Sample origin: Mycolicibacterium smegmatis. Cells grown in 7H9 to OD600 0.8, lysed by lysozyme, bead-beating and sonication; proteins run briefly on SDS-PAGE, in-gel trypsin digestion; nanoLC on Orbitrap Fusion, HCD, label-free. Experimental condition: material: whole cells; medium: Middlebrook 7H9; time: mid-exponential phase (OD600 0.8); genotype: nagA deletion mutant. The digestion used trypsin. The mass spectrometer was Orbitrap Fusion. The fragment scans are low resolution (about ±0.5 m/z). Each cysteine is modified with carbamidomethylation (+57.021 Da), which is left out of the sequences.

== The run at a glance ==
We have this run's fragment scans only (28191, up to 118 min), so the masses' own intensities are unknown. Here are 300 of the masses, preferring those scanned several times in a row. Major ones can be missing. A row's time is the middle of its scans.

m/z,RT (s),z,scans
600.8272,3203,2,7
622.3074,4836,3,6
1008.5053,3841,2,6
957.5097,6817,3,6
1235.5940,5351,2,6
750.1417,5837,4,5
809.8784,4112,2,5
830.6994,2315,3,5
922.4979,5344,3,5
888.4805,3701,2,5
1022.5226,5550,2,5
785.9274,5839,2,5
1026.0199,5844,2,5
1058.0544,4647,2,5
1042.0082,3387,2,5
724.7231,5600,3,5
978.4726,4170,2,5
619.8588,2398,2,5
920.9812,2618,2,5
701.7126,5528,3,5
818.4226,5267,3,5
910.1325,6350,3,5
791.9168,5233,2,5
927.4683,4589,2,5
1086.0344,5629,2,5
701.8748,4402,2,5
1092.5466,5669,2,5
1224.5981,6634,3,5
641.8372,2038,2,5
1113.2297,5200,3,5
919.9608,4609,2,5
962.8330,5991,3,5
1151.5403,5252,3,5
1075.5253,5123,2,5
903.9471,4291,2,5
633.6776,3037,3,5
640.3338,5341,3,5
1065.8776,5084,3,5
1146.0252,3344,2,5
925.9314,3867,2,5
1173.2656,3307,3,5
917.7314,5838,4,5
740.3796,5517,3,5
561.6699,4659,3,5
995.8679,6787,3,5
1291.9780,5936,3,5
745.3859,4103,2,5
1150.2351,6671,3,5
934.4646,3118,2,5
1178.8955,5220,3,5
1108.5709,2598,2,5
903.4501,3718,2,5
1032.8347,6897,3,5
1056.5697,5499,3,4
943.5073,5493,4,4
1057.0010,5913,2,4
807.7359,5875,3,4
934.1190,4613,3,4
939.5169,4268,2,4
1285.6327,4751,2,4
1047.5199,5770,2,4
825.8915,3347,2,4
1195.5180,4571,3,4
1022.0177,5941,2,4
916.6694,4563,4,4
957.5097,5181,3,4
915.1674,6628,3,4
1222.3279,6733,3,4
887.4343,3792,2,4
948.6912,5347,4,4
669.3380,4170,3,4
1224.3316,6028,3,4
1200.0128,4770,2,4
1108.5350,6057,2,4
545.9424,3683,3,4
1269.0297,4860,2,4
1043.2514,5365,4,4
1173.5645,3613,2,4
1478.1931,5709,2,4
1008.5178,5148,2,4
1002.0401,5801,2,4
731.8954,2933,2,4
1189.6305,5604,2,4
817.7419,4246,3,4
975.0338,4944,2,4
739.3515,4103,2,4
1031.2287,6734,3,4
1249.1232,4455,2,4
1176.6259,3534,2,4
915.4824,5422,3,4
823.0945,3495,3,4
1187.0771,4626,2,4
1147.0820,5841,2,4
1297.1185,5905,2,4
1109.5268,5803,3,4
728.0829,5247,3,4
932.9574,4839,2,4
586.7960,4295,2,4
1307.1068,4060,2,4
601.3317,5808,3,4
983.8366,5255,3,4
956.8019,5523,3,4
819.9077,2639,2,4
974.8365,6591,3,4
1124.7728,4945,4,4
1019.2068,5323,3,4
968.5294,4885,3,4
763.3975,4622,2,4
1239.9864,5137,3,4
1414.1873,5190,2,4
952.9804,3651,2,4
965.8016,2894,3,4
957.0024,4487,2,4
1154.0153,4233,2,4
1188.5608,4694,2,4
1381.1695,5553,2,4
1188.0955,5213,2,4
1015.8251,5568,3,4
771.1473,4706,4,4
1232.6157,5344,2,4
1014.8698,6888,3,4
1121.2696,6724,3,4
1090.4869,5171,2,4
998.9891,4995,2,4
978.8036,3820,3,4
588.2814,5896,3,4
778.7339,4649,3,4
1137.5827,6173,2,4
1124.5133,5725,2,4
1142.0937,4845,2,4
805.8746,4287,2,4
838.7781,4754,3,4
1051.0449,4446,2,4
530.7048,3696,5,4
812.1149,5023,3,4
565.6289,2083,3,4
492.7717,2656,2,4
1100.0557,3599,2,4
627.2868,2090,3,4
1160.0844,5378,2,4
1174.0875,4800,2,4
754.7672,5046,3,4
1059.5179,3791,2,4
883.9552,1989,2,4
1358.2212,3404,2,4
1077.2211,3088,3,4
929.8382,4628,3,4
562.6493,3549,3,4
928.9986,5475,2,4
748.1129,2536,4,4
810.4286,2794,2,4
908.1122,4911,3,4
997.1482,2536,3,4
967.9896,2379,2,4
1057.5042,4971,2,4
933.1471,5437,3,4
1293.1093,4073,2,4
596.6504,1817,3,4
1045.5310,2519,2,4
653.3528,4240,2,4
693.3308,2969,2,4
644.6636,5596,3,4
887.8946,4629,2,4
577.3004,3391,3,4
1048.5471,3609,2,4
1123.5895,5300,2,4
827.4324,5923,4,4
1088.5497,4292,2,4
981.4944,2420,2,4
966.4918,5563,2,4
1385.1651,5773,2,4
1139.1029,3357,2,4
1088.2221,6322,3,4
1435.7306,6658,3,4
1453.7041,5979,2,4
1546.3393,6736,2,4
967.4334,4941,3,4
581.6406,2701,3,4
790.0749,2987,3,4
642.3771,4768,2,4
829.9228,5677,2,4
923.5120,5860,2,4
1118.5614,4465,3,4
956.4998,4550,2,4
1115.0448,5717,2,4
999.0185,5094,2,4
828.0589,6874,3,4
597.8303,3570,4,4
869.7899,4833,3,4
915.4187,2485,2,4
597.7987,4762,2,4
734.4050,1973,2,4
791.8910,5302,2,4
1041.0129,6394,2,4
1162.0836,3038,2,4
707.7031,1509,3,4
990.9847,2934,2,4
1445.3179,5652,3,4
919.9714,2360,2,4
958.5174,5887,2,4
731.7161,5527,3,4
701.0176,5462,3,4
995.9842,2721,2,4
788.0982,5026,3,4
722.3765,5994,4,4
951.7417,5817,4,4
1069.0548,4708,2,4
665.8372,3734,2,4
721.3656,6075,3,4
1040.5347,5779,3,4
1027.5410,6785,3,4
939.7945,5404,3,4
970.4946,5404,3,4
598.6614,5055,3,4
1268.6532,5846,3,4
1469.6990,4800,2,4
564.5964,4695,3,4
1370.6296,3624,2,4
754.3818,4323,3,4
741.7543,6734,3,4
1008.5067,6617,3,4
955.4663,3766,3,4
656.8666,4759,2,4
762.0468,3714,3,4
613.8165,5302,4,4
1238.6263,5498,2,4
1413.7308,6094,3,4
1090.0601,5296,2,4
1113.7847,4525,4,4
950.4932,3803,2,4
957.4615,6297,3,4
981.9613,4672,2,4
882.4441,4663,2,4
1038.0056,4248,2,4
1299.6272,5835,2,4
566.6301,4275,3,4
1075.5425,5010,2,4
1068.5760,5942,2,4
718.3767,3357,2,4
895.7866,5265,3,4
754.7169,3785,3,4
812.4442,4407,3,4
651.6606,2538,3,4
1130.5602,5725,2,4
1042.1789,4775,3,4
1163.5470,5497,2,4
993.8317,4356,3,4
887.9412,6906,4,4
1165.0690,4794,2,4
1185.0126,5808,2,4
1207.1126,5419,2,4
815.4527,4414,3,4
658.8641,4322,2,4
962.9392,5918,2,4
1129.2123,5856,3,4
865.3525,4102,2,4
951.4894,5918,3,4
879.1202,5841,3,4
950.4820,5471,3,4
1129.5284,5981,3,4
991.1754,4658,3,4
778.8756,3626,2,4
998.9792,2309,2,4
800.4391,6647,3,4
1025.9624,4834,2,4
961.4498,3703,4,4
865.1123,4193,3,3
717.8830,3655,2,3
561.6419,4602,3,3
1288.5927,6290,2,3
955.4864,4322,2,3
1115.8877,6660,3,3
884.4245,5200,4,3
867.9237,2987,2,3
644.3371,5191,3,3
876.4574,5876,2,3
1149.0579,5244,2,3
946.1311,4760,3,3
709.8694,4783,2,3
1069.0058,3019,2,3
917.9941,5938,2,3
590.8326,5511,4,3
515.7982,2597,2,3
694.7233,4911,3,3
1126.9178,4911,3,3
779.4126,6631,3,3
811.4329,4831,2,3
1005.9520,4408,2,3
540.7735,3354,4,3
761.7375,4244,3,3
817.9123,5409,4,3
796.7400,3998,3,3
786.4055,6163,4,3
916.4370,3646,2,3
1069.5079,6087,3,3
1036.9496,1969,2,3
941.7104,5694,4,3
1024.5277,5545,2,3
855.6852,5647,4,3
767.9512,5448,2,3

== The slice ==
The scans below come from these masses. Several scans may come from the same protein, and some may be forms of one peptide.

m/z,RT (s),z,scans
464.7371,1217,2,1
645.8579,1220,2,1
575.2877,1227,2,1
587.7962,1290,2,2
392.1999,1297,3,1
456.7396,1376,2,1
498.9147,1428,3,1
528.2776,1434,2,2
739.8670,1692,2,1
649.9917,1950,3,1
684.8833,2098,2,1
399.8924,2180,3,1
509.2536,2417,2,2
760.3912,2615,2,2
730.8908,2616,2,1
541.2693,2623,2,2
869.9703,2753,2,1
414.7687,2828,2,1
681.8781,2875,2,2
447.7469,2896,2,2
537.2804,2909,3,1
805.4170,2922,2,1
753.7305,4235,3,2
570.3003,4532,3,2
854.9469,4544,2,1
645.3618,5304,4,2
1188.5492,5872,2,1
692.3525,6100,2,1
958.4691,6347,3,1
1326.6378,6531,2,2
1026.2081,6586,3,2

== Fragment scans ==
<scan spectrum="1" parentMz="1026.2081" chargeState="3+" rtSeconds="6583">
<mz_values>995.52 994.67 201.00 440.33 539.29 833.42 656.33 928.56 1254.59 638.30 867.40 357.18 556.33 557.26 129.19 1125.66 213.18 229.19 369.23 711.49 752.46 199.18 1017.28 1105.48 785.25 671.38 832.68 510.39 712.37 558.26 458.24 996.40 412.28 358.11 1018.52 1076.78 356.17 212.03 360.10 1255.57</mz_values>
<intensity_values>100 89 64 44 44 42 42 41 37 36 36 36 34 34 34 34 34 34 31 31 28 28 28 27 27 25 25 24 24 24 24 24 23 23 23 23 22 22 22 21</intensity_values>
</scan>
Peptide: DLAGTVVLVGVPTPDM[+15.9949]KLEMPLIDFFSR, 90%
From: Zinc-dependent alcohol dehydrogenase AdhE2 (adhE2, I7GBX4)
Identified fragments: 201.00 = a2 | 229.19 = b2 | 357.18 = b4 | 440.33 = b5-H2O | 458.24 = b5 | 539.29 = b6-H2O or y4-NH3 | 556.33 = y4 | 638.30 = b7-H2O | 656.33 = b7 | 671.38 = y5 | 994.67 = y8 | 1076.78 = y18++ | 1105.48 = y19++ | 1125.66 = y9 | 1254.59 = y10 | 1255.57 = y10 isotope

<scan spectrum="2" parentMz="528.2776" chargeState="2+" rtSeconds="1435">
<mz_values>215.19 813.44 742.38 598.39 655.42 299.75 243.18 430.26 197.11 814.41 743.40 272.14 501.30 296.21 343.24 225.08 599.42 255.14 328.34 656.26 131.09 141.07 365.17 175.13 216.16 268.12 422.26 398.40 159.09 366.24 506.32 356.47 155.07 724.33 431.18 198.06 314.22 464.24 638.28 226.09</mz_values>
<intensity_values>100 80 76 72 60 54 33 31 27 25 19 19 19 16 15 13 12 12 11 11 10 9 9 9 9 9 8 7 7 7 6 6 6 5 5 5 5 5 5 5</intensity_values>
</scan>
Peptide: ELASGPASAPR, 99%
From: Enoyl-CoA hydratase (MSMEG_4709, A0R1D1)
Identified fragments: 175.13 = y1 | 215.19 = a2 | 225.08 = b2-H2O | 243.18 = b2 | 255.14 = y2-NH3 | 272.14 = y2 | 296.21 = b3-H2O | 299.75 = y6++ | 314.22 = b3 | 328.34 = y7++ | 343.24 = y3 | 398.40 = y9-H2O++ | 430.26 = y4 | 431.18 = y4 isotope | 464.24 = y10++ | 501.30 = y5 | 598.39 = y6 | 599.42 = y6 isotope | 638.28 = y7-NH3 | 655.42 = y7 | 656.26 = y7 isotope | 724.33 = y8-H2O | 742.38 = y8 | 743.40 = y8 isotope | 813.44 = y9 | 814.41 = y9 isotope

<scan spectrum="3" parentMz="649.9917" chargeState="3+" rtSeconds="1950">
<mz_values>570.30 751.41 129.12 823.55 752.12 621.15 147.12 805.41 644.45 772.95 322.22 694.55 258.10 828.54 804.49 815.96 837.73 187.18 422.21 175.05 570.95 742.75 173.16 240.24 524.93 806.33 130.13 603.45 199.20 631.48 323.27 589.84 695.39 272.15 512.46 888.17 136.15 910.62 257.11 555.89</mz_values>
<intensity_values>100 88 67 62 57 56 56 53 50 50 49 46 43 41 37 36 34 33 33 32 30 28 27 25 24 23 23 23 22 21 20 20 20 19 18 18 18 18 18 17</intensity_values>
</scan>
Peptide: RGRPHLCFDTFNATQK, 90%
From: Zinc-dependent alcohol dehydrogenase AdhE2 (adhE2, I7GBX4)
Identified fragments: 129.12 = a1 or y1-H2O | 147.12 = y1 | 257.11 = y2-H2O | 524.93 = b13+++ | 570.30 = b9++ | 621.15 = b10++ | 694.55 = b11++ | 742.75 = b12-H2O++ or b12-NH3++ | 751.41 = b12++ | 837.73 = b14++

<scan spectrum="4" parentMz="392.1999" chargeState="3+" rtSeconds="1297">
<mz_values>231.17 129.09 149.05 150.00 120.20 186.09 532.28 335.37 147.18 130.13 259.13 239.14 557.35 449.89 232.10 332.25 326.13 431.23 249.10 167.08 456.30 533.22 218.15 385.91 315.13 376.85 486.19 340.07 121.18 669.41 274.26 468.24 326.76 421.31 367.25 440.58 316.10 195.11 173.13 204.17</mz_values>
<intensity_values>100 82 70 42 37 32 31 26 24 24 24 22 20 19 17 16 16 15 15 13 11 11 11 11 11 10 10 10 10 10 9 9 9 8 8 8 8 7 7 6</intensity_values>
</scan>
Peptide: EFGATHTVNAK, 99%
From: Zinc-dependent alcohol dehydrogenase AdhE2 (adhE2, I7GBX4)
Identified fragments: 120.20 = F immonium | 129.09 = y1-H2O | 147.18 = y1 | 218.15 = y2 | 249.10 = a2 | 259.13 = b2-H2O | 315.13 = y3-NH3 | 332.25 = y3 | 335.37 = y6++ | 376.85 = y7-H2O++ | 385.91 = y7++ | 421.31 = y8++ | 431.23 = y4 | 449.89 = y9++ | 532.28 = y5 | 533.22 = y5 isotope | 669.41 = y6

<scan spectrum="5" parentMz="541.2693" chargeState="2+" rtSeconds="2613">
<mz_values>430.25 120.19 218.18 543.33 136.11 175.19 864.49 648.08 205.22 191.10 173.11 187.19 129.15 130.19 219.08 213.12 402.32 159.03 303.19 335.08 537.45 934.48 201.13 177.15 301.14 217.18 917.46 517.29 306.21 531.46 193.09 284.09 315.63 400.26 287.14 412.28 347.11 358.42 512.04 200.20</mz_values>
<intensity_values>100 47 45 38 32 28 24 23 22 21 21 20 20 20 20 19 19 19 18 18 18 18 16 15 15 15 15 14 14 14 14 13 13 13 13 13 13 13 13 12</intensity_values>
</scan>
Peptide: FGNGYLPDAK, 99%
From: Trk system potassium uptake protein TrkA (MSMEG_2771, A0QW14)
Identified fragments: 129.15 = y1-H2O | 136.11 = Y immonium | 177.15 = a2 | 187.19 = b2-H2O | 200.20 = y2-H2O | 201.13 = y2-NH3 | 205.22 = b2 | 218.18 = y2 | 301.14 = b3-H2O | 412.28 = y4-H2O | 430.25 = y4 | 543.33 = y5 | 864.49 = b8 | 917.46 = b9-H2O or y9-NH3 | 934.48 = y9

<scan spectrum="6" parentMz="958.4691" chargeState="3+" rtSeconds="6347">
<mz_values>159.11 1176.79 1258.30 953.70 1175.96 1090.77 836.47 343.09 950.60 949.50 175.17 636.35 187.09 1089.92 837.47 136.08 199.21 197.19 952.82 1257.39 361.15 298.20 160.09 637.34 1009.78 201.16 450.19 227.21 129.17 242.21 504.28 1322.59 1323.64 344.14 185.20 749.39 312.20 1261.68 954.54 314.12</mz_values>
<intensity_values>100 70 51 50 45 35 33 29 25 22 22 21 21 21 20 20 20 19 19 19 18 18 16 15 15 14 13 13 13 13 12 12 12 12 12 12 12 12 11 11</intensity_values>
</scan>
Peptide: SSWYGDCLPERDFPTLISLYLQGR, 90%
From: Zinc-dependent alcohol dehydrogenase AdhE2 (adhE2, I7GBX4)
Identified fragments: 136.08 = Y immonium | 159.11 = W immonium | 175.17 = y1 | 343.09 = b3-H2O or y3-NH3 | 361.15 = b3 | 636.35 = y5 | 749.39 = y6 | 836.47 = y7 | 837.47 = y7 isotope | 949.50 = y8 | 1009.78 = y17++ | 1089.92 = y18++ | 1175.96 = y20++ | 1257.39 = y21++ or b21++

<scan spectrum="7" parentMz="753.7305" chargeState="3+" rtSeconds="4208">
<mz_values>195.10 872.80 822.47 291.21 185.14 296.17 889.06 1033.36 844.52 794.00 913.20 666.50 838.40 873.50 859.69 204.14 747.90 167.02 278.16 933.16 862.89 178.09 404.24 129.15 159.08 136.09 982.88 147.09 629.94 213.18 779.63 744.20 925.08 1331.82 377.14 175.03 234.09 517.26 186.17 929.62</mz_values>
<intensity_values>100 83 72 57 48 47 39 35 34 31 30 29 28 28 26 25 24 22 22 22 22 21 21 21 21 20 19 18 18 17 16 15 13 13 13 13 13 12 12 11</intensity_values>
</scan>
Peptide: GHTVFAEGEPGDRLYIIISGK, 99%
From: CRP-like cAMP-activated global transcriptional regulator (MSMEI_6029, I7GFH6)
Identified fragments: 129.15 = y1-H2O | 136.09 = Y immonium | 147.09 = y1 | 167.02 = a2 | 178.09 = b2-NH3 | 195.10 = b2 | 204.14 = y2 | 278.16 = b3-H2O | 291.21 = y3 | 296.17 = b3 | 377.14 = b4-H2O | 404.24 = y4 | 517.26 = y5 | 666.50 = y12++ | 747.90 = prec-H2O+++ | 859.69 = y16++ | 862.89 = b16-H2O++ | 933.16 = y17++ | 982.88 = y18++ | 1033.36 = y19++ | 1331.82 = y12

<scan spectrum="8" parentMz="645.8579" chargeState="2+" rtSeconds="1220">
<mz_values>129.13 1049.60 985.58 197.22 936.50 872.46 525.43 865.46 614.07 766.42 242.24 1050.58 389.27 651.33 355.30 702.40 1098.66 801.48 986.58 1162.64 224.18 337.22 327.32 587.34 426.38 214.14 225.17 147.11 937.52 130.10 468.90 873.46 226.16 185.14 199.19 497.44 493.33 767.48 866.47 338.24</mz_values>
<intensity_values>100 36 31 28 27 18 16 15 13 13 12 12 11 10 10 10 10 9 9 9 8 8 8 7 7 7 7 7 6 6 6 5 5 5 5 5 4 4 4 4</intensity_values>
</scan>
Peptide: KIIAVDM[+15.9949]DNKK, 99%
From: Zinc-dependent alcohol dehydrogenase AdhE2 (adhE2, I7GBX4)
Identified fragments: 129.13 = y1-H2O | 147.11 = y1 | 214.14 = a2 | 224.18 = b2-H2O | 242.24 = b2 | 327.32 = a3 | 337.22 = b3-H2O | 355.30 = b3 | 389.27 = y3 | 426.38 = b4 | 468.90 = y8++ | 497.44 = a5 | 525.43 = b5 | 651.33 = y5 | 766.42 = y6 | 767.48 = y6 isotope | 865.46 = y7 | 866.47 = y7 isotope | 936.50 = y8 | 937.52 = y8 isotope | 1049.60 = y9 | 1050.58 = y9 isotope | 1162.64 = y10

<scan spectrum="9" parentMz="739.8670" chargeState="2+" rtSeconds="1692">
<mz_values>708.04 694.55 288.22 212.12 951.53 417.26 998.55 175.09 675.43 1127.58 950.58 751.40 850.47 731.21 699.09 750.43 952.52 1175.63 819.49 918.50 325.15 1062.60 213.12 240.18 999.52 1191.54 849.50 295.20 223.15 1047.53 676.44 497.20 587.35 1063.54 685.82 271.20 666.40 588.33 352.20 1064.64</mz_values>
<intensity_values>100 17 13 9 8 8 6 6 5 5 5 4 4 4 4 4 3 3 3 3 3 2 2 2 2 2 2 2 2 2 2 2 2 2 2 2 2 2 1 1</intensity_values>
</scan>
Peptide: M[+15.9949]RQEVTSVDELR, 99%
From: Phosphohydrolase (MSMEG_1061, A0QRB9)
Identified fragments: 175.09 = y1 | 288.22 = y2 | 417.26 = y3 | 819.49 = y7 | 918.50 = y8 | 1062.60 = b9 | 1063.54 = b9 isotope | 1175.63 = y10 | 1191.54 = b10

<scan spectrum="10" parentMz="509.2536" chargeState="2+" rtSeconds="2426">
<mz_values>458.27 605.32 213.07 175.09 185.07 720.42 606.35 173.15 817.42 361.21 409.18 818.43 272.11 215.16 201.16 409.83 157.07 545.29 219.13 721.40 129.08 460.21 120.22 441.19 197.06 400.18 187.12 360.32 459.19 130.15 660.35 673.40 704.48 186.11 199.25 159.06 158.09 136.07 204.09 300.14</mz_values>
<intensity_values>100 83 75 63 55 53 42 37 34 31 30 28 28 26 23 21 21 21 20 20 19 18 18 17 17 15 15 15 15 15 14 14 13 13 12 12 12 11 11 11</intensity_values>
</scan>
Peptide: LSPDFPGER, 99%
From: Trk system potassium uptake protein TrkA (MSMEG_2771, A0QW14)
Identified fragments: 120.22 = F immonium | 157.07 = y1-H2O | 173.15 = a2 | 175.09 = y1 | 201.16 = b2 | 361.21 = y3 | 409.18 = y7++ | 441.19 = y4-NH3 | 458.27 = y4 | 459.19 = y4 isotope | 605.32 = y5 | 606.35 = y5 isotope | 720.42 = y6 | 721.40 = y6 isotope | 817.42 = y7

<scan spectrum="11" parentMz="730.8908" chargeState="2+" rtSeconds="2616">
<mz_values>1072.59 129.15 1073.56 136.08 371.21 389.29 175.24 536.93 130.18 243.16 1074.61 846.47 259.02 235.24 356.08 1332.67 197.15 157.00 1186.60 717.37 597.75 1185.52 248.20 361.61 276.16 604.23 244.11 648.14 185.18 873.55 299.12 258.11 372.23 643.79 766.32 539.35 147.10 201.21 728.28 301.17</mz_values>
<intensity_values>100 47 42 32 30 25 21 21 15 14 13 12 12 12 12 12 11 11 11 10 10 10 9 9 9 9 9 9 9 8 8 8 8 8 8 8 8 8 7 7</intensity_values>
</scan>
Peptide: KFIPEEISVQDR, 99%
From: Cytochrome bc1 complex Rieske iron-sulfur subunit (qcrA, I7GD61)
Identified fragments: 175.24 = y1 | 248.20 = a2 | 258.11 = b2-H2O | 259.02 = b2-NH3 | 276.16 = b2 | 371.21 = b3-H2O | 389.29 = b3 | 536.93 = y9++ | 604.23 = y5 | 717.37 = y6 | 846.47 = y7 | 1072.59 = y9 | 1073.56 = y9 isotope | 1185.52 = y10 | 1332.67 = y11

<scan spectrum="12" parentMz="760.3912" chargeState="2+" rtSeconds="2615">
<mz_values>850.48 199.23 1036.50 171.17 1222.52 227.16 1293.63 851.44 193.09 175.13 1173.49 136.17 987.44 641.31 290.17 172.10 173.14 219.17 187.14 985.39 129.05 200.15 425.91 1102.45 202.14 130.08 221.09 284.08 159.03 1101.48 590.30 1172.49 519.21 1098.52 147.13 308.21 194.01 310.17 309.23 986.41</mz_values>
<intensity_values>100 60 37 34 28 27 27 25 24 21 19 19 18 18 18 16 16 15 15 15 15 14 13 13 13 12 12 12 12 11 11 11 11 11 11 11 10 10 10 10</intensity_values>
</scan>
Peptide: ILAGEGEPYAGSVTR, 99%
From: ABC transporter related protein (MSMEI_3059, I7FLC5)
Identified fragments: 136.17 = Y immonium | 175.13 = y1 | 199.23 = a2 | 227.16 = b2 | 425.91 = y8++ | 519.21 = y5 | 590.30 = y6 | 850.48 = y8 | 851.44 = y8 isotope | 1036.50 = y10 | 1222.52 = y12 | 1293.63 = y13

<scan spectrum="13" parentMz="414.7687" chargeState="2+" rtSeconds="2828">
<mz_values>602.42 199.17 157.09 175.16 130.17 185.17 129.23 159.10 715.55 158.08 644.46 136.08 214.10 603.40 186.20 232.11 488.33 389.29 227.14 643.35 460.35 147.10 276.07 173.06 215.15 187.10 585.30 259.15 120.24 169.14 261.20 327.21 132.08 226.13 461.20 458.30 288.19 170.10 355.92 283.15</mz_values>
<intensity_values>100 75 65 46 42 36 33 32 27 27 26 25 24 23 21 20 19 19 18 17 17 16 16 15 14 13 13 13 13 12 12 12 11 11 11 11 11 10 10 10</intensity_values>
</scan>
Peptide: LLNVLTR, 99%
From: Trk system potassium uptake protein TrkA (MSMEG_2771, A0QW14)
Identified fragments: 157.09 = y1-H2O | 175.16 = y1 | 199.17 = a2 | 227.14 = b2 | 259.15 = y2-NH3 | 276.07 = y2 | 389.29 = y3 | 488.33 = y4 | 602.42 = y5 | 603.40 = y5 isotope | 715.55 = y6

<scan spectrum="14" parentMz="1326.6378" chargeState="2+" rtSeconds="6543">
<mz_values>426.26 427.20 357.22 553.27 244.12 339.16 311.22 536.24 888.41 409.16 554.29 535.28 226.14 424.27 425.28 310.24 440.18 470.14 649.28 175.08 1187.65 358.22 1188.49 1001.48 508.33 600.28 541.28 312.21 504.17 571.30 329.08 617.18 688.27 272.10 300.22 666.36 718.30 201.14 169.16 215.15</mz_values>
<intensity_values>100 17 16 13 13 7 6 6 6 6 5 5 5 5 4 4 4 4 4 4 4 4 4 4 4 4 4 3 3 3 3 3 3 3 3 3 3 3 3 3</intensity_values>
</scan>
Peptide: ENLLTIMGPSDM[+15.9949]FGELSIFDPGPR, 60%; ENLLTIM[+15.9949]GPSDMFGELSIFDPGPR, 40%
From: CRP-like cAMP-activated global transcriptional regulator (MSMEI_6029, I7GFH6)
Identified fragments for the leading candidate: 175.08 = y1 | 226.14 = b2-H2O | 244.12 = b2 | 272.10 = y2 | 311.22 = y3-H2O | 339.16 = b3-H2O | 357.22 = b3 | 358.22 = b3 isotope | 409.16 = y4-NH3 | 426.26 = y4 | 427.20 = y4 isotope | 470.14 = b4 | 541.28 = y5 | 553.27 = b5-H2O | 571.30 = b5 | 666.36 = b6-H2O | 688.27 = y6 | 888.41 = y8 | 1001.48 = y9 | 1187.65 = y11

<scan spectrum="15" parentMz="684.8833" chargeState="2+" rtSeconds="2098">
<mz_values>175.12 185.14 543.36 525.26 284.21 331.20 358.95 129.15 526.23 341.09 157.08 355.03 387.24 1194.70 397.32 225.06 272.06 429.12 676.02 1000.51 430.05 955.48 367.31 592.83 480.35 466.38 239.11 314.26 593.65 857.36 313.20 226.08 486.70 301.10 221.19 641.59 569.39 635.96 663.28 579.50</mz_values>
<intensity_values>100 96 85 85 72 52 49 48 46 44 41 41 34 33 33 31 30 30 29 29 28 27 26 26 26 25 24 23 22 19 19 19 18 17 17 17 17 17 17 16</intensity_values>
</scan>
Peptide: IAVITVNDPDRR, 99%
From: Enoyl-CoA hydratase (MSMEG_4709, A0R1D1)
Identified fragments: 157.08 = a2 or y1-H2O | 175.12 = y1 | 185.14 = b2 | 284.21 = b3 | 313.20 = y2-H2O | 314.26 = y2-NH3 | 331.20 = y2 | 397.32 = b4 | 480.35 = b5-H2O | 486.70 = y8++ | 525.26 = y4-H2O | 543.36 = y4 | 569.39 = a6 | 579.50 = b6-H2O | 592.83 = y10++ | 676.02 = prec-H2O++ | 955.48 = y8-NH3 | 1194.70 = b11

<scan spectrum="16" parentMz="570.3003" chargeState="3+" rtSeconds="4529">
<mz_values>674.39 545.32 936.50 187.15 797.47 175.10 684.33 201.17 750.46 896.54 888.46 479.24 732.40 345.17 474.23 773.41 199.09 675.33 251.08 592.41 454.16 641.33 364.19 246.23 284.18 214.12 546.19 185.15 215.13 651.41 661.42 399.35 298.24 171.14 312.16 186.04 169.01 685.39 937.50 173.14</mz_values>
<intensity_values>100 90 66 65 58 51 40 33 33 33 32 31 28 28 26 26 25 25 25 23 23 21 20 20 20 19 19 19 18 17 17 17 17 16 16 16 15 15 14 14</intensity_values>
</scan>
Peptide: LHLDLSAADVEAEVAR, 99%
From: Glyoxalase family protein (MSMEG_5827, A0R4G7)
Identified fragments: 173.14 = y3++ | 175.10 = y1 | 246.23 = y2 | 251.08 = b2 | 345.17 = y3 | 364.19 = b3 | 474.23 = y4 | 479.24 = b4 | 545.32 = y5 | 546.19 = y5 isotope | 592.41 = b5 | 651.41 = a6 | 661.42 = b6-H2O | 674.39 = y6 | 675.33 = y6 isotope | 732.40 = b14++ or b7-H2O | 750.46 = b7 | 773.41 = y7 | 888.46 = y8 | 936.50 = b9 | 937.50 = b9 isotope

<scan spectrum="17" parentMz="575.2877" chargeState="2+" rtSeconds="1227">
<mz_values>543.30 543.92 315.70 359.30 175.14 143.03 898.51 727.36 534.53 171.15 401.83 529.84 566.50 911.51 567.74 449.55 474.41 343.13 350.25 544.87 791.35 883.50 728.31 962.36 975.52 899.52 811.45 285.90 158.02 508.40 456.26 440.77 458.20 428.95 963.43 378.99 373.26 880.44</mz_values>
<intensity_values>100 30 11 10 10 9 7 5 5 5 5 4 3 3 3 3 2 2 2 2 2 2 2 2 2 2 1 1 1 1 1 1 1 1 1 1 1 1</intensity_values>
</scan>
Peptide: AVSM[+15.9949]DRDALR, 99%
From: CRP-like cAMP-activated global transcriptional regulator (MSMEI_6029, I7GFH6)
Identified fragments: 143.03 = a2 | 171.15 = b2 | 175.14 = y1 | 315.70 = y5++ | 359.30 = y3 | 474.41 = y4 | 566.50 = prec-H2O++ | 727.36 = y6-H2O | 791.35 = b7 | 975.52 = b9

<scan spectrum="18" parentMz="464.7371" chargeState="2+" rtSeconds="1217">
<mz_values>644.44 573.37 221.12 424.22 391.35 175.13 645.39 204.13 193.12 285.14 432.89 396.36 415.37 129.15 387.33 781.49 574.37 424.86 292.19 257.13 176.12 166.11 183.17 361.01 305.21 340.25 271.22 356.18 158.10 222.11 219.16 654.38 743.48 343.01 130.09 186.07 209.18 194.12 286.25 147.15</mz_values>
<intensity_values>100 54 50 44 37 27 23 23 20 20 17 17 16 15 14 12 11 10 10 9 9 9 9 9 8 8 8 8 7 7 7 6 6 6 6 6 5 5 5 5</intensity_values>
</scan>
Peptide: M[+15.9949]HAGEVLR, 99%
From: Zinc-dependent alcohol dehydrogenase AdhE2 (adhE2, I7GBX4)
Identified fragments: 158.10 = y1-NH3 | 175.13 = y1 | 257.13 = a2 | 271.22 = y2-NH3 | 285.14 = b2 | 356.18 = b3 | 387.33 = y3 | 391.35 = y7++ | 573.37 = y5 | 574.37 = y5 isotope | 644.44 = y6 | 645.39 = y6 isotope | 781.49 = y7

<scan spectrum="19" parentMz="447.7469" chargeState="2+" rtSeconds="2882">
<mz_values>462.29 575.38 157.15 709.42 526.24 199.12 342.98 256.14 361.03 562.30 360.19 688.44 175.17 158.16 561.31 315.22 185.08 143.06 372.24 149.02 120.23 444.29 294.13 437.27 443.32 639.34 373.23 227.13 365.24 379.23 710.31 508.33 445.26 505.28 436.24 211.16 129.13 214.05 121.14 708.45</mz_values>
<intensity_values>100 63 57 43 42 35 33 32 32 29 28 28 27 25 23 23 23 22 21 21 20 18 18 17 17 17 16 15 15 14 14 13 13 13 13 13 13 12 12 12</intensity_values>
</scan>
Peptide: AALLFGM[+15.9949]R, 90%
From: Enoyl-CoA hydratase (MSMEG_4709, A0R1D1)
Identified fragments: 120.23 = F immonium | 143.06 = b2 | 157.15 = y1-H2O | 175.17 = y1 | 256.14 = b3 | 361.03 = y3-H2O | 379.23 = y3 | 526.24 = y4 | 639.34 = y5

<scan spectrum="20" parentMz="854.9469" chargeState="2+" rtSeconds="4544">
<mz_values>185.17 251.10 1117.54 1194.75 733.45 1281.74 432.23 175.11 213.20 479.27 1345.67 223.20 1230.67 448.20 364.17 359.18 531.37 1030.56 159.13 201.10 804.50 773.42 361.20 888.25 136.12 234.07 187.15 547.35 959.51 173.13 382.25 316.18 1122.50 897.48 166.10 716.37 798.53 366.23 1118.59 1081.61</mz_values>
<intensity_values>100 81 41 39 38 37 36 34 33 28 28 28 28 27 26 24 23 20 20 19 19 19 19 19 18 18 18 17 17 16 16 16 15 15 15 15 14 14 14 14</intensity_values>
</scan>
Same neutral mass as scan 16, at another charge and at about the same time. The peaks in common include that scan's b2, b3, b4, y1 and y7.
Peptide: LHLDLSAADVEAEVAR, 99%
From: Glyoxalase family protein (MSMEG_5827, A0R4G7)
Identified fragments: 175.11 = y1 | 223.20 = a2 | 251.10 = b2 | 364.17 = b3 | 479.27 = b4 | 773.42 = y7 | 798.53 = y15++ | 959.51 = y9 | 1030.56 = y10 | 1117.54 = y11 | 1118.59 = y11 isotope | 1230.67 = y12 | 1345.67 = y13

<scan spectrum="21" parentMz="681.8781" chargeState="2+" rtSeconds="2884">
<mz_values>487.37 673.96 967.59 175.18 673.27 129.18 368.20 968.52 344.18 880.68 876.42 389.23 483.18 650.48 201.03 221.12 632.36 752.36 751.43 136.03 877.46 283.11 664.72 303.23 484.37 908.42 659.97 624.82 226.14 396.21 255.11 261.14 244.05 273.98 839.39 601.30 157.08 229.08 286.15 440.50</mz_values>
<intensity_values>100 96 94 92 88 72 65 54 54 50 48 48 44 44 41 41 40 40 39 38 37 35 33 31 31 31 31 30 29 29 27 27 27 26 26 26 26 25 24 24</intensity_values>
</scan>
Peptide: no reliable match

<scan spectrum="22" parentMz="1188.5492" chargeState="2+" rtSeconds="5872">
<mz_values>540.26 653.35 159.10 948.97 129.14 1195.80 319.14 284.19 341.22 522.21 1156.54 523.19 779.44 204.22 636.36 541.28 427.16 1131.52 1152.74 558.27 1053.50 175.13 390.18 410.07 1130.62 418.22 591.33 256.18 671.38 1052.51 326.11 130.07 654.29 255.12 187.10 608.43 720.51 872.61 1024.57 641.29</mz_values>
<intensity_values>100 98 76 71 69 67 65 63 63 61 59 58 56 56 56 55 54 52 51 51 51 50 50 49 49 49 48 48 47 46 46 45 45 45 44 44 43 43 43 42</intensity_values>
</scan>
Peptide: INGTATILSDADYFDDM[+15.9949]VVDGK, 90%
From: Phosphohydrolase (MSMEG_1061, A0QRB9)
Identified fragments: 129.14 = y1-H2O | 204.22 = y2 | 319.14 = y3 | 418.22 = y4 | 540.26 = b6-H2O | 558.27 = b6 | 653.35 = b7-H2O | 654.29 = b7-H2O isotope | 671.38 = b7 | 779.44 = y7

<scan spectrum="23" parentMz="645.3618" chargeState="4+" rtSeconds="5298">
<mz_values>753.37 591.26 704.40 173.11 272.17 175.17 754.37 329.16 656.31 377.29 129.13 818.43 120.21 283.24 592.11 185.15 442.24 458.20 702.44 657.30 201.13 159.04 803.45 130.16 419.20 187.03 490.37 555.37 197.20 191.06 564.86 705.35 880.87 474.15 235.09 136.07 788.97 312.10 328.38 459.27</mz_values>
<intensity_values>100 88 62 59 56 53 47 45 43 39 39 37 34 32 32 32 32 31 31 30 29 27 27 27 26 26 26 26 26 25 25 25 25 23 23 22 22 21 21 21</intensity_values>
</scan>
Peptide: RVDGYLNVLQQPHVGTVFLIPGR, 90%
From: Phosphohydrolase (MSMEG_1061, A0QRB9)
Identified fragments: 120.21 = F immonium | 129.13 = a1 | 136.07 = Y immonium | 175.17 = y1 | 312.10 = y3-NH3 | 329.16 = y3 | 442.24 = y4 | 555.37 = y5 | 591.26 = b5 | 592.11 = b5 isotope | 702.44 = y6 | 704.40 = b6 | 705.35 = b6 isotope | 818.43 = b7

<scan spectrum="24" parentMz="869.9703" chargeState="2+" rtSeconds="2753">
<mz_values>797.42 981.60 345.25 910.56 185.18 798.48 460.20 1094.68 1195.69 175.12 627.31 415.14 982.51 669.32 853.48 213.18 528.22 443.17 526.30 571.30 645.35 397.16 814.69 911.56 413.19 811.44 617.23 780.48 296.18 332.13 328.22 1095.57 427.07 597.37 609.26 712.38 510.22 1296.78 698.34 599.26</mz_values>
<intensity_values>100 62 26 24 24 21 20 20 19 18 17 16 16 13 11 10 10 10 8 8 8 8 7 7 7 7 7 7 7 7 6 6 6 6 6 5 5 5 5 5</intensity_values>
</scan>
Peptide: VIDDTTIAIPERPGNK, 99%
From: Phosphohydrolase (MSMEG_1061, A0QRB9)
Identified fragments: 185.18 = a2 | 213.18 = b2 | 328.22 = b3 | 397.16 = y4-H2O | 415.14 = y4 or a4 | 443.17 = b4 | 526.30 = b5-H2O | 571.30 = y5 | 617.23 = a6 | 627.31 = b6-H2O | 645.35 = b6 | 780.48 = y7-NH3 | 797.42 = y7 | 798.48 = y7 isotope | 811.44 = b8-H2O | 910.56 = y8 | 911.56 = y8 isotope | 981.60 = y9 | 982.51 = y9 isotope | 1094.68 = y10 | 1095.57 = y10 isotope | 1195.69 = y11

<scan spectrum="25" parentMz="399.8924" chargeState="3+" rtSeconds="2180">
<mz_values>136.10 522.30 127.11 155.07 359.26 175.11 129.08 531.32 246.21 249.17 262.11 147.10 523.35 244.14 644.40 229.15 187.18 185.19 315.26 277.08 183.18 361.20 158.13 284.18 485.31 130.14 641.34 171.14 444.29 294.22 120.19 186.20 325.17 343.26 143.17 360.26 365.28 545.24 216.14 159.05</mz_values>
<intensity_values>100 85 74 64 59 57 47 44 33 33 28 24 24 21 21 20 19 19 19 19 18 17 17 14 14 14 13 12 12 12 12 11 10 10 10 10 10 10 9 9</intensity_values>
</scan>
Peptide: FKGETIYLAR, 90%
From: Cytochrome bc1 complex Rieske iron-sulfur subunit (qcrA, I7GD61)
Identified fragments: 136.10 = Y immonium | 158.13 = y1-NH3 or b3-H2O++ | 175.11 = y1 | 229.15 = y2-NH3 | 246.21 = y2 | 315.26 = b3-H2O | 359.26 = y3 | 360.26 = y3 isotope | 444.29 = b4-H2O | 522.30 = y4 | 523.35 = y4 isotope

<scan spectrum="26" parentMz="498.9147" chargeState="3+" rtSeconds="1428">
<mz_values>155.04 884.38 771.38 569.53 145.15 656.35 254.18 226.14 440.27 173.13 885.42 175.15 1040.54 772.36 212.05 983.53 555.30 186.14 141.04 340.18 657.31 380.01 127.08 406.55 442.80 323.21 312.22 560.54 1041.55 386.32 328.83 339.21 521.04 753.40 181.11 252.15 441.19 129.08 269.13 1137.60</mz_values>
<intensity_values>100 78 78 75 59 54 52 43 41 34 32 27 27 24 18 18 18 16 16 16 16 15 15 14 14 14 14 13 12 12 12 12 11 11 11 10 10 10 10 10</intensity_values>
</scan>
Peptide: ATANPGVIDTDQHR, 99%
From: Enoyl-CoA hydratase (MSMEG_4709, A0R1D1)
Identified fragments: 145.15 = a2 | 155.04 = b2-H2O | 173.13 = b2 | 175.15 = y1 | 226.14 = b3-H2O | 312.22 = y2 | 328.83 = y5++ or y8+++ | 340.18 = b4-H2O | 380.01 = y10+++ | 386.32 = y6++ | 440.27 = y3 | 441.19 = y3 isotope | 442.80 = y7++ | 521.04 = y9++ | 555.30 = y4 | 560.54 = y10-H2O++ | 569.53 = y10++ | 656.35 = y5 | 657.31 = y5 isotope | 753.40 = y6-H2O | 771.38 = y6 | 772.36 = y6 isotope | 884.38 = y7 | 885.42 = y7 isotope | 983.53 = y8 | 1040.54 = y9 | 1041.55 = y9 isotope | 1137.60 = y10

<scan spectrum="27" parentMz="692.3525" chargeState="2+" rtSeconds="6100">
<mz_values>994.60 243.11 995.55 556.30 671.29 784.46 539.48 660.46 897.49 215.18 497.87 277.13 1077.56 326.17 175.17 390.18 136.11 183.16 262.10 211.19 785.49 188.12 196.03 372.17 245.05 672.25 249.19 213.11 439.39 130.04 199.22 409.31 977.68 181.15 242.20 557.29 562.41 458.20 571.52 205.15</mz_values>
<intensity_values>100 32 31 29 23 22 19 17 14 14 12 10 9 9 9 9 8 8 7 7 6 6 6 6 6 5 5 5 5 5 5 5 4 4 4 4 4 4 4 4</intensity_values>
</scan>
Against scan 1, the neutral mass is about 1692.91 Da lighter. Shared peaks include that scan's y4, y5 and y8.
Peptide: LEM[+15.9949]PLIDFFSR, 99%
From: Zinc-dependent alcohol dehydrogenase AdhE2 (adhE2, I7GBX4)
Identified fragments: 175.17 = y1 | 215.18 = a2 | 243.11 = b2 | 245.05 = y2-NH3 | 262.10 = y2 | 372.17 = b3-H2O | 390.18 = b3 | 409.31 = y3 | 497.87 = y8++ | 556.30 = y4 | 557.29 = y4 isotope | 571.52 = y9++ | 671.29 = y5 | 672.25 = y5 isotope | 784.46 = y6 | 785.49 = y6 isotope | 897.49 = y7 | 994.60 = y8 | 995.55 = y8 isotope

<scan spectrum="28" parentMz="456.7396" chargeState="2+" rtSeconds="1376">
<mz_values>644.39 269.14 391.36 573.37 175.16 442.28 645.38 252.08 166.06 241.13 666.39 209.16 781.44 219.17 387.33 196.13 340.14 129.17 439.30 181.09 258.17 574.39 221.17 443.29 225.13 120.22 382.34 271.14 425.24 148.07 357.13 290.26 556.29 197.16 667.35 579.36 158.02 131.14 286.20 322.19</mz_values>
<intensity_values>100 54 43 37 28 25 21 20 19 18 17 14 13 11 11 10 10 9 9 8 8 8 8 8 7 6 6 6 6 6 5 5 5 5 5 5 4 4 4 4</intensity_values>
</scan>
Relative to scan 18, this peptide measures about 16.00 Da lighter. The peaks in common include that scan's y1, y3, y5, y6, y7 and y7++. Shifted by that mass: scan 18's b2 to 269.14, b3 to 340.14.
Peptide: MHAGEVLR, 99%
From: Zinc-dependent alcohol dehydrogenase AdhE2 (adhE2, I7GBX4)
Identified fragments: 175.16 = y1 | 241.13 = a2 | 252.08 = b2-NH3 | 269.14 = b2 | 271.14 = y2-NH3 | 322.19 = b3-H2O | 340.14 = b3 | 387.33 = y3 | 391.36 = y7++ | 556.29 = y5-NH3 | 573.37 = y5 | 574.39 = y5 isotope | 644.39 = y6 | 645.38 = y6 isotope | 781.44 = y7

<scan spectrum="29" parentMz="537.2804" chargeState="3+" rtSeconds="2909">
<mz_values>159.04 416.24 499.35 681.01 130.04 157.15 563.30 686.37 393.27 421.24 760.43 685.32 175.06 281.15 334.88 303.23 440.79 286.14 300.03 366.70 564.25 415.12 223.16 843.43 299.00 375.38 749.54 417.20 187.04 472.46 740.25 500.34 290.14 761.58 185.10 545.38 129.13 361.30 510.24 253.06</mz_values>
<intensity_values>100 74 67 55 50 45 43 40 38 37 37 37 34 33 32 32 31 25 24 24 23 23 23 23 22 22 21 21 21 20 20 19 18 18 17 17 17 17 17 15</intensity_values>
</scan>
Peptide: LGIHPGGGATWM[+15.9949]LQR, 99%
From: Enoyl-CoA hydratase (MSMEG_4709, A0R1D1)
Identified fragments: 157.15 = y1-H2O | 159.04 = W immonium | 175.06 = y1 | 286.14 = y2-NH3 | 303.23 = y2 | 375.38 = y5++ | 416.24 = y3 | 417.20 = y3 isotope | 421.24 = b4 | 563.30 = y4 | 760.43 = b9 | 761.58 = b9 isotope | 843.43 = b10-H2O

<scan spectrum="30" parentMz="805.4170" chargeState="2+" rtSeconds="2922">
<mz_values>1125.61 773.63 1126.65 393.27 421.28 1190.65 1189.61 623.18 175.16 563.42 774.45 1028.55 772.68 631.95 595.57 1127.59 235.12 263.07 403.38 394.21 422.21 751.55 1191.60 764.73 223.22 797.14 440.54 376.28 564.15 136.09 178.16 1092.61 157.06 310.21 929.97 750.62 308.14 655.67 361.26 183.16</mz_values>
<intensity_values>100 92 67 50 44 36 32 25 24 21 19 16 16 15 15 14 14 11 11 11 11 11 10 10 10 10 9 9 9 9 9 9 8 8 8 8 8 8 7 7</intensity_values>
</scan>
Same neutral mass as scan 29, in a different charge state and at about the same time. The peaks in common include scan 29's b4, y1 and y4.
Peptide: LGIHPGGGATWM[+15.9949]LQR, 90%
From: Enoyl-CoA hydratase (MSMEG_4709, A0R1D1)
Identified fragments: 157.06 = y1-H2O | 175.16 = y1 | 393.27 = a4 | 403.38 = b4-H2O | 421.28 = b4 | 422.21 = b4 isotope | 563.42 = y4 | 595.57 = y11++ | 1092.61 = y10 | 1189.61 = y11

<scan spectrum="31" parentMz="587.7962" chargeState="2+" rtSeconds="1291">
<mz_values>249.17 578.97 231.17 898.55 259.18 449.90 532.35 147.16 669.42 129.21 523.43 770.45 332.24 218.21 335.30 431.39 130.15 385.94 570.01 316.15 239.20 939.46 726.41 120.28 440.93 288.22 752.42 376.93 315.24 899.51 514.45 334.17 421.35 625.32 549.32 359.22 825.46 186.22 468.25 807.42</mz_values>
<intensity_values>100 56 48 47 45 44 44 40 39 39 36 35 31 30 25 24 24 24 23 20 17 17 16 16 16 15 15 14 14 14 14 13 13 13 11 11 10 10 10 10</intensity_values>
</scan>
Same neutral mass as scan 4, at another charge and at about the same time. The peaks in common include that scan's y3, y4, y5, y6, y6++, y7++, y8++ and y9++.
Peptide: EFGATHTVNAK, 99%
From: Zinc-dependent alcohol dehydrogenase AdhE2 (adhE2, I7GBX4)
Identified fragments: 129.21 = y1-H2O | 147.16 = y1 | 218.21 = y2 | 249.17 = a2 | 259.18 = b2-H2O | 315.24 = y3-NH3 | 316.15 = b3-H2O | 332.24 = y3 | 334.17 = b3 | 335.30 = y6++ | 376.93 = y7-H2O++ | 385.94 = y7++ | 421.35 = y8++ | 431.39 = y4 | 440.93 = y9-H2O++ | 449.90 = y9++ | 523.43 = y10++ | 532.35 = y5 | 578.97 = prec-H2O++ | 625.32 = b6-H2O | 669.42 = y6 | 726.41 = b7-H2O | 752.42 = y7-H2O | 770.45 = y7 | 825.46 = b8-H2O | 898.55 = y9 | 899.51 = y9 isotope | 939.46 = b9-H2O

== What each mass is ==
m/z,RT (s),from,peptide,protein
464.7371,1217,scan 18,M[+15.9949]HAGEVLR,adhE2
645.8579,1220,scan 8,KIIAVDM[+15.9949]DNKK,adhE2
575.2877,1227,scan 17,AVSM[+15.9949]DRDALR,CRP-like cAMP-activated global transcriptional regulator (I7GFH6)
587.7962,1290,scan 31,EFGATHTVNAK,adhE2
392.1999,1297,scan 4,EFGATHTVNAK,adhE2
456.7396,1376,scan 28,MHAGEVLR,adhE2
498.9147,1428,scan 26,ATANPGVIDTDQHR,Enoyl-CoA hydratase (A0R1D1)
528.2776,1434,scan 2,ELASGPASAPR,Enoyl-CoA hydratase (A0R1D1)
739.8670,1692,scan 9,M[+15.9949]RQEVTSVDELR,Phosphohydrolase (A0QRB9)
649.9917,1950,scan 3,RGRPHLCFDTFNATQK,adhE2
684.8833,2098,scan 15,IAVITVNDPDRR,Enoyl-CoA hydratase (A0R1D1)
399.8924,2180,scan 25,FKGETIYLAR,qcrA
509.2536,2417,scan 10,LSPDFPGER,Trk system potassium uptake protein TrkA (A0QW14)
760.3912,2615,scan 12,ILAGEGEPYAGSVTR,ABC transporter related protein (I7FLC5)
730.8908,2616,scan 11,KFIPEEISVQDR,qcrA
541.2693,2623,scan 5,FGNGYLPDAK,Trk system potassium uptake protein TrkA (A0QW14)
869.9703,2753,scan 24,VIDDTTIAIPERPGNK,Phosphohydrolase (A0QRB9)
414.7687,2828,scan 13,LLNVLTR,Trk system potassium uptake protein TrkA (A0QW14)
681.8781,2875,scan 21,unassigned,-
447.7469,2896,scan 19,AALLFGM[+15.9949]R,Enoyl-CoA hydratase (A0R1D1)
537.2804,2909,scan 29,LGIHPGGGATWM[+15.9949]LQR,Enoyl-CoA hydratase (A0R1D1)
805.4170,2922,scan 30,LGIHPGGGATWM[+15.9949]LQR,Enoyl-CoA hydratase (A0R1D1)
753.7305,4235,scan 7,GHTVFAEGEPGDRLYIIISGK,CRP-like cAMP-activated global transcriptional regulator (I7GFH6)
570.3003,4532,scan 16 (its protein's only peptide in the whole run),LHLDLSAADVEAEVAR,Glyoxalase family protein (A0R4G7) (rests on one peptide)
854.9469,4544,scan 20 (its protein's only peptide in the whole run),LHLDLSAADVEAEVAR,Glyoxalase family protein (A0R4G7) (rests on one peptide)
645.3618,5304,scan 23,RVDGYLNVLQQPHVGTVFLIPGR,Phosphohydrolase (A0QRB9)
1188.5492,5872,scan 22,INGTATILSDADYFDDM[+15.9949]VVDGK,Phosphohydrolase (A0QRB9)
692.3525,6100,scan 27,LEM[+15.9949]PLIDFFSR,adhE2
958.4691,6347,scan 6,SSWYGDCLPERDFPTLISLYLQGR,adhE2
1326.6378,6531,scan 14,ENLLTIMGPSDM[+15.9949]FGELSIFDPGPR (site uncertain),CRP-like cAMP-activated global transcriptional regulator (I7GFH6)
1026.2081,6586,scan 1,DLAGTVVLVGVPTPDM[+15.9949]KLEMPLIDFFSR,adhE2

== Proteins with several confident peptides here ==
- Scans 1, 3, 4, 6, 8, 18, 27, 28 and 31: 7 peptides of Zinc-dependent alcohol dehydrogenase AdhE2 (adhE2, I7GBX4). These scans cover residues 101-116, 206-216, 222-232, 270-297, 303-326 and 349-356 of its 363 residues.
- Scans 2, 15, 19, 26, 29 and 30: 5 peptides of Enoyl-CoA hydratase (MSMEG_4709, A0R1D1). These scans cover residues 13-24, 131-145, 154-161, 186-196 and 208-221 of its 249 residues.
- Scans 5, 10 and 13: 3 peptides of Trk system potassium uptake protein TrkA (MSMEG_2771, A0QW14). These scans cover residues 39-47, 126-132 and 179-188 of its 224 residues.
- Scans 7, 14 and 17: 3 peptides of CRP-like cAMP-activated global transcriptional regulator (MSMEI_6029, I7GFH6). These scans cover residues 34-54, 66-89 and 101-110 of its 224 residues.
- Scans 9, 22, 23 and 24: 4 peptides of Phosphohydrolase (MSMEG_1061, A0QRB9). These scans cover residues 1-12, 69-107 and 113-134 of its 204 residues.
- Scans 11 and 25: 2 peptides of Cytochrome bc1 complex Rieske iron-sulfur subunit (qcrA, I7GD61). These scans cover residues 153-164 and 247-256 of its 421 residues.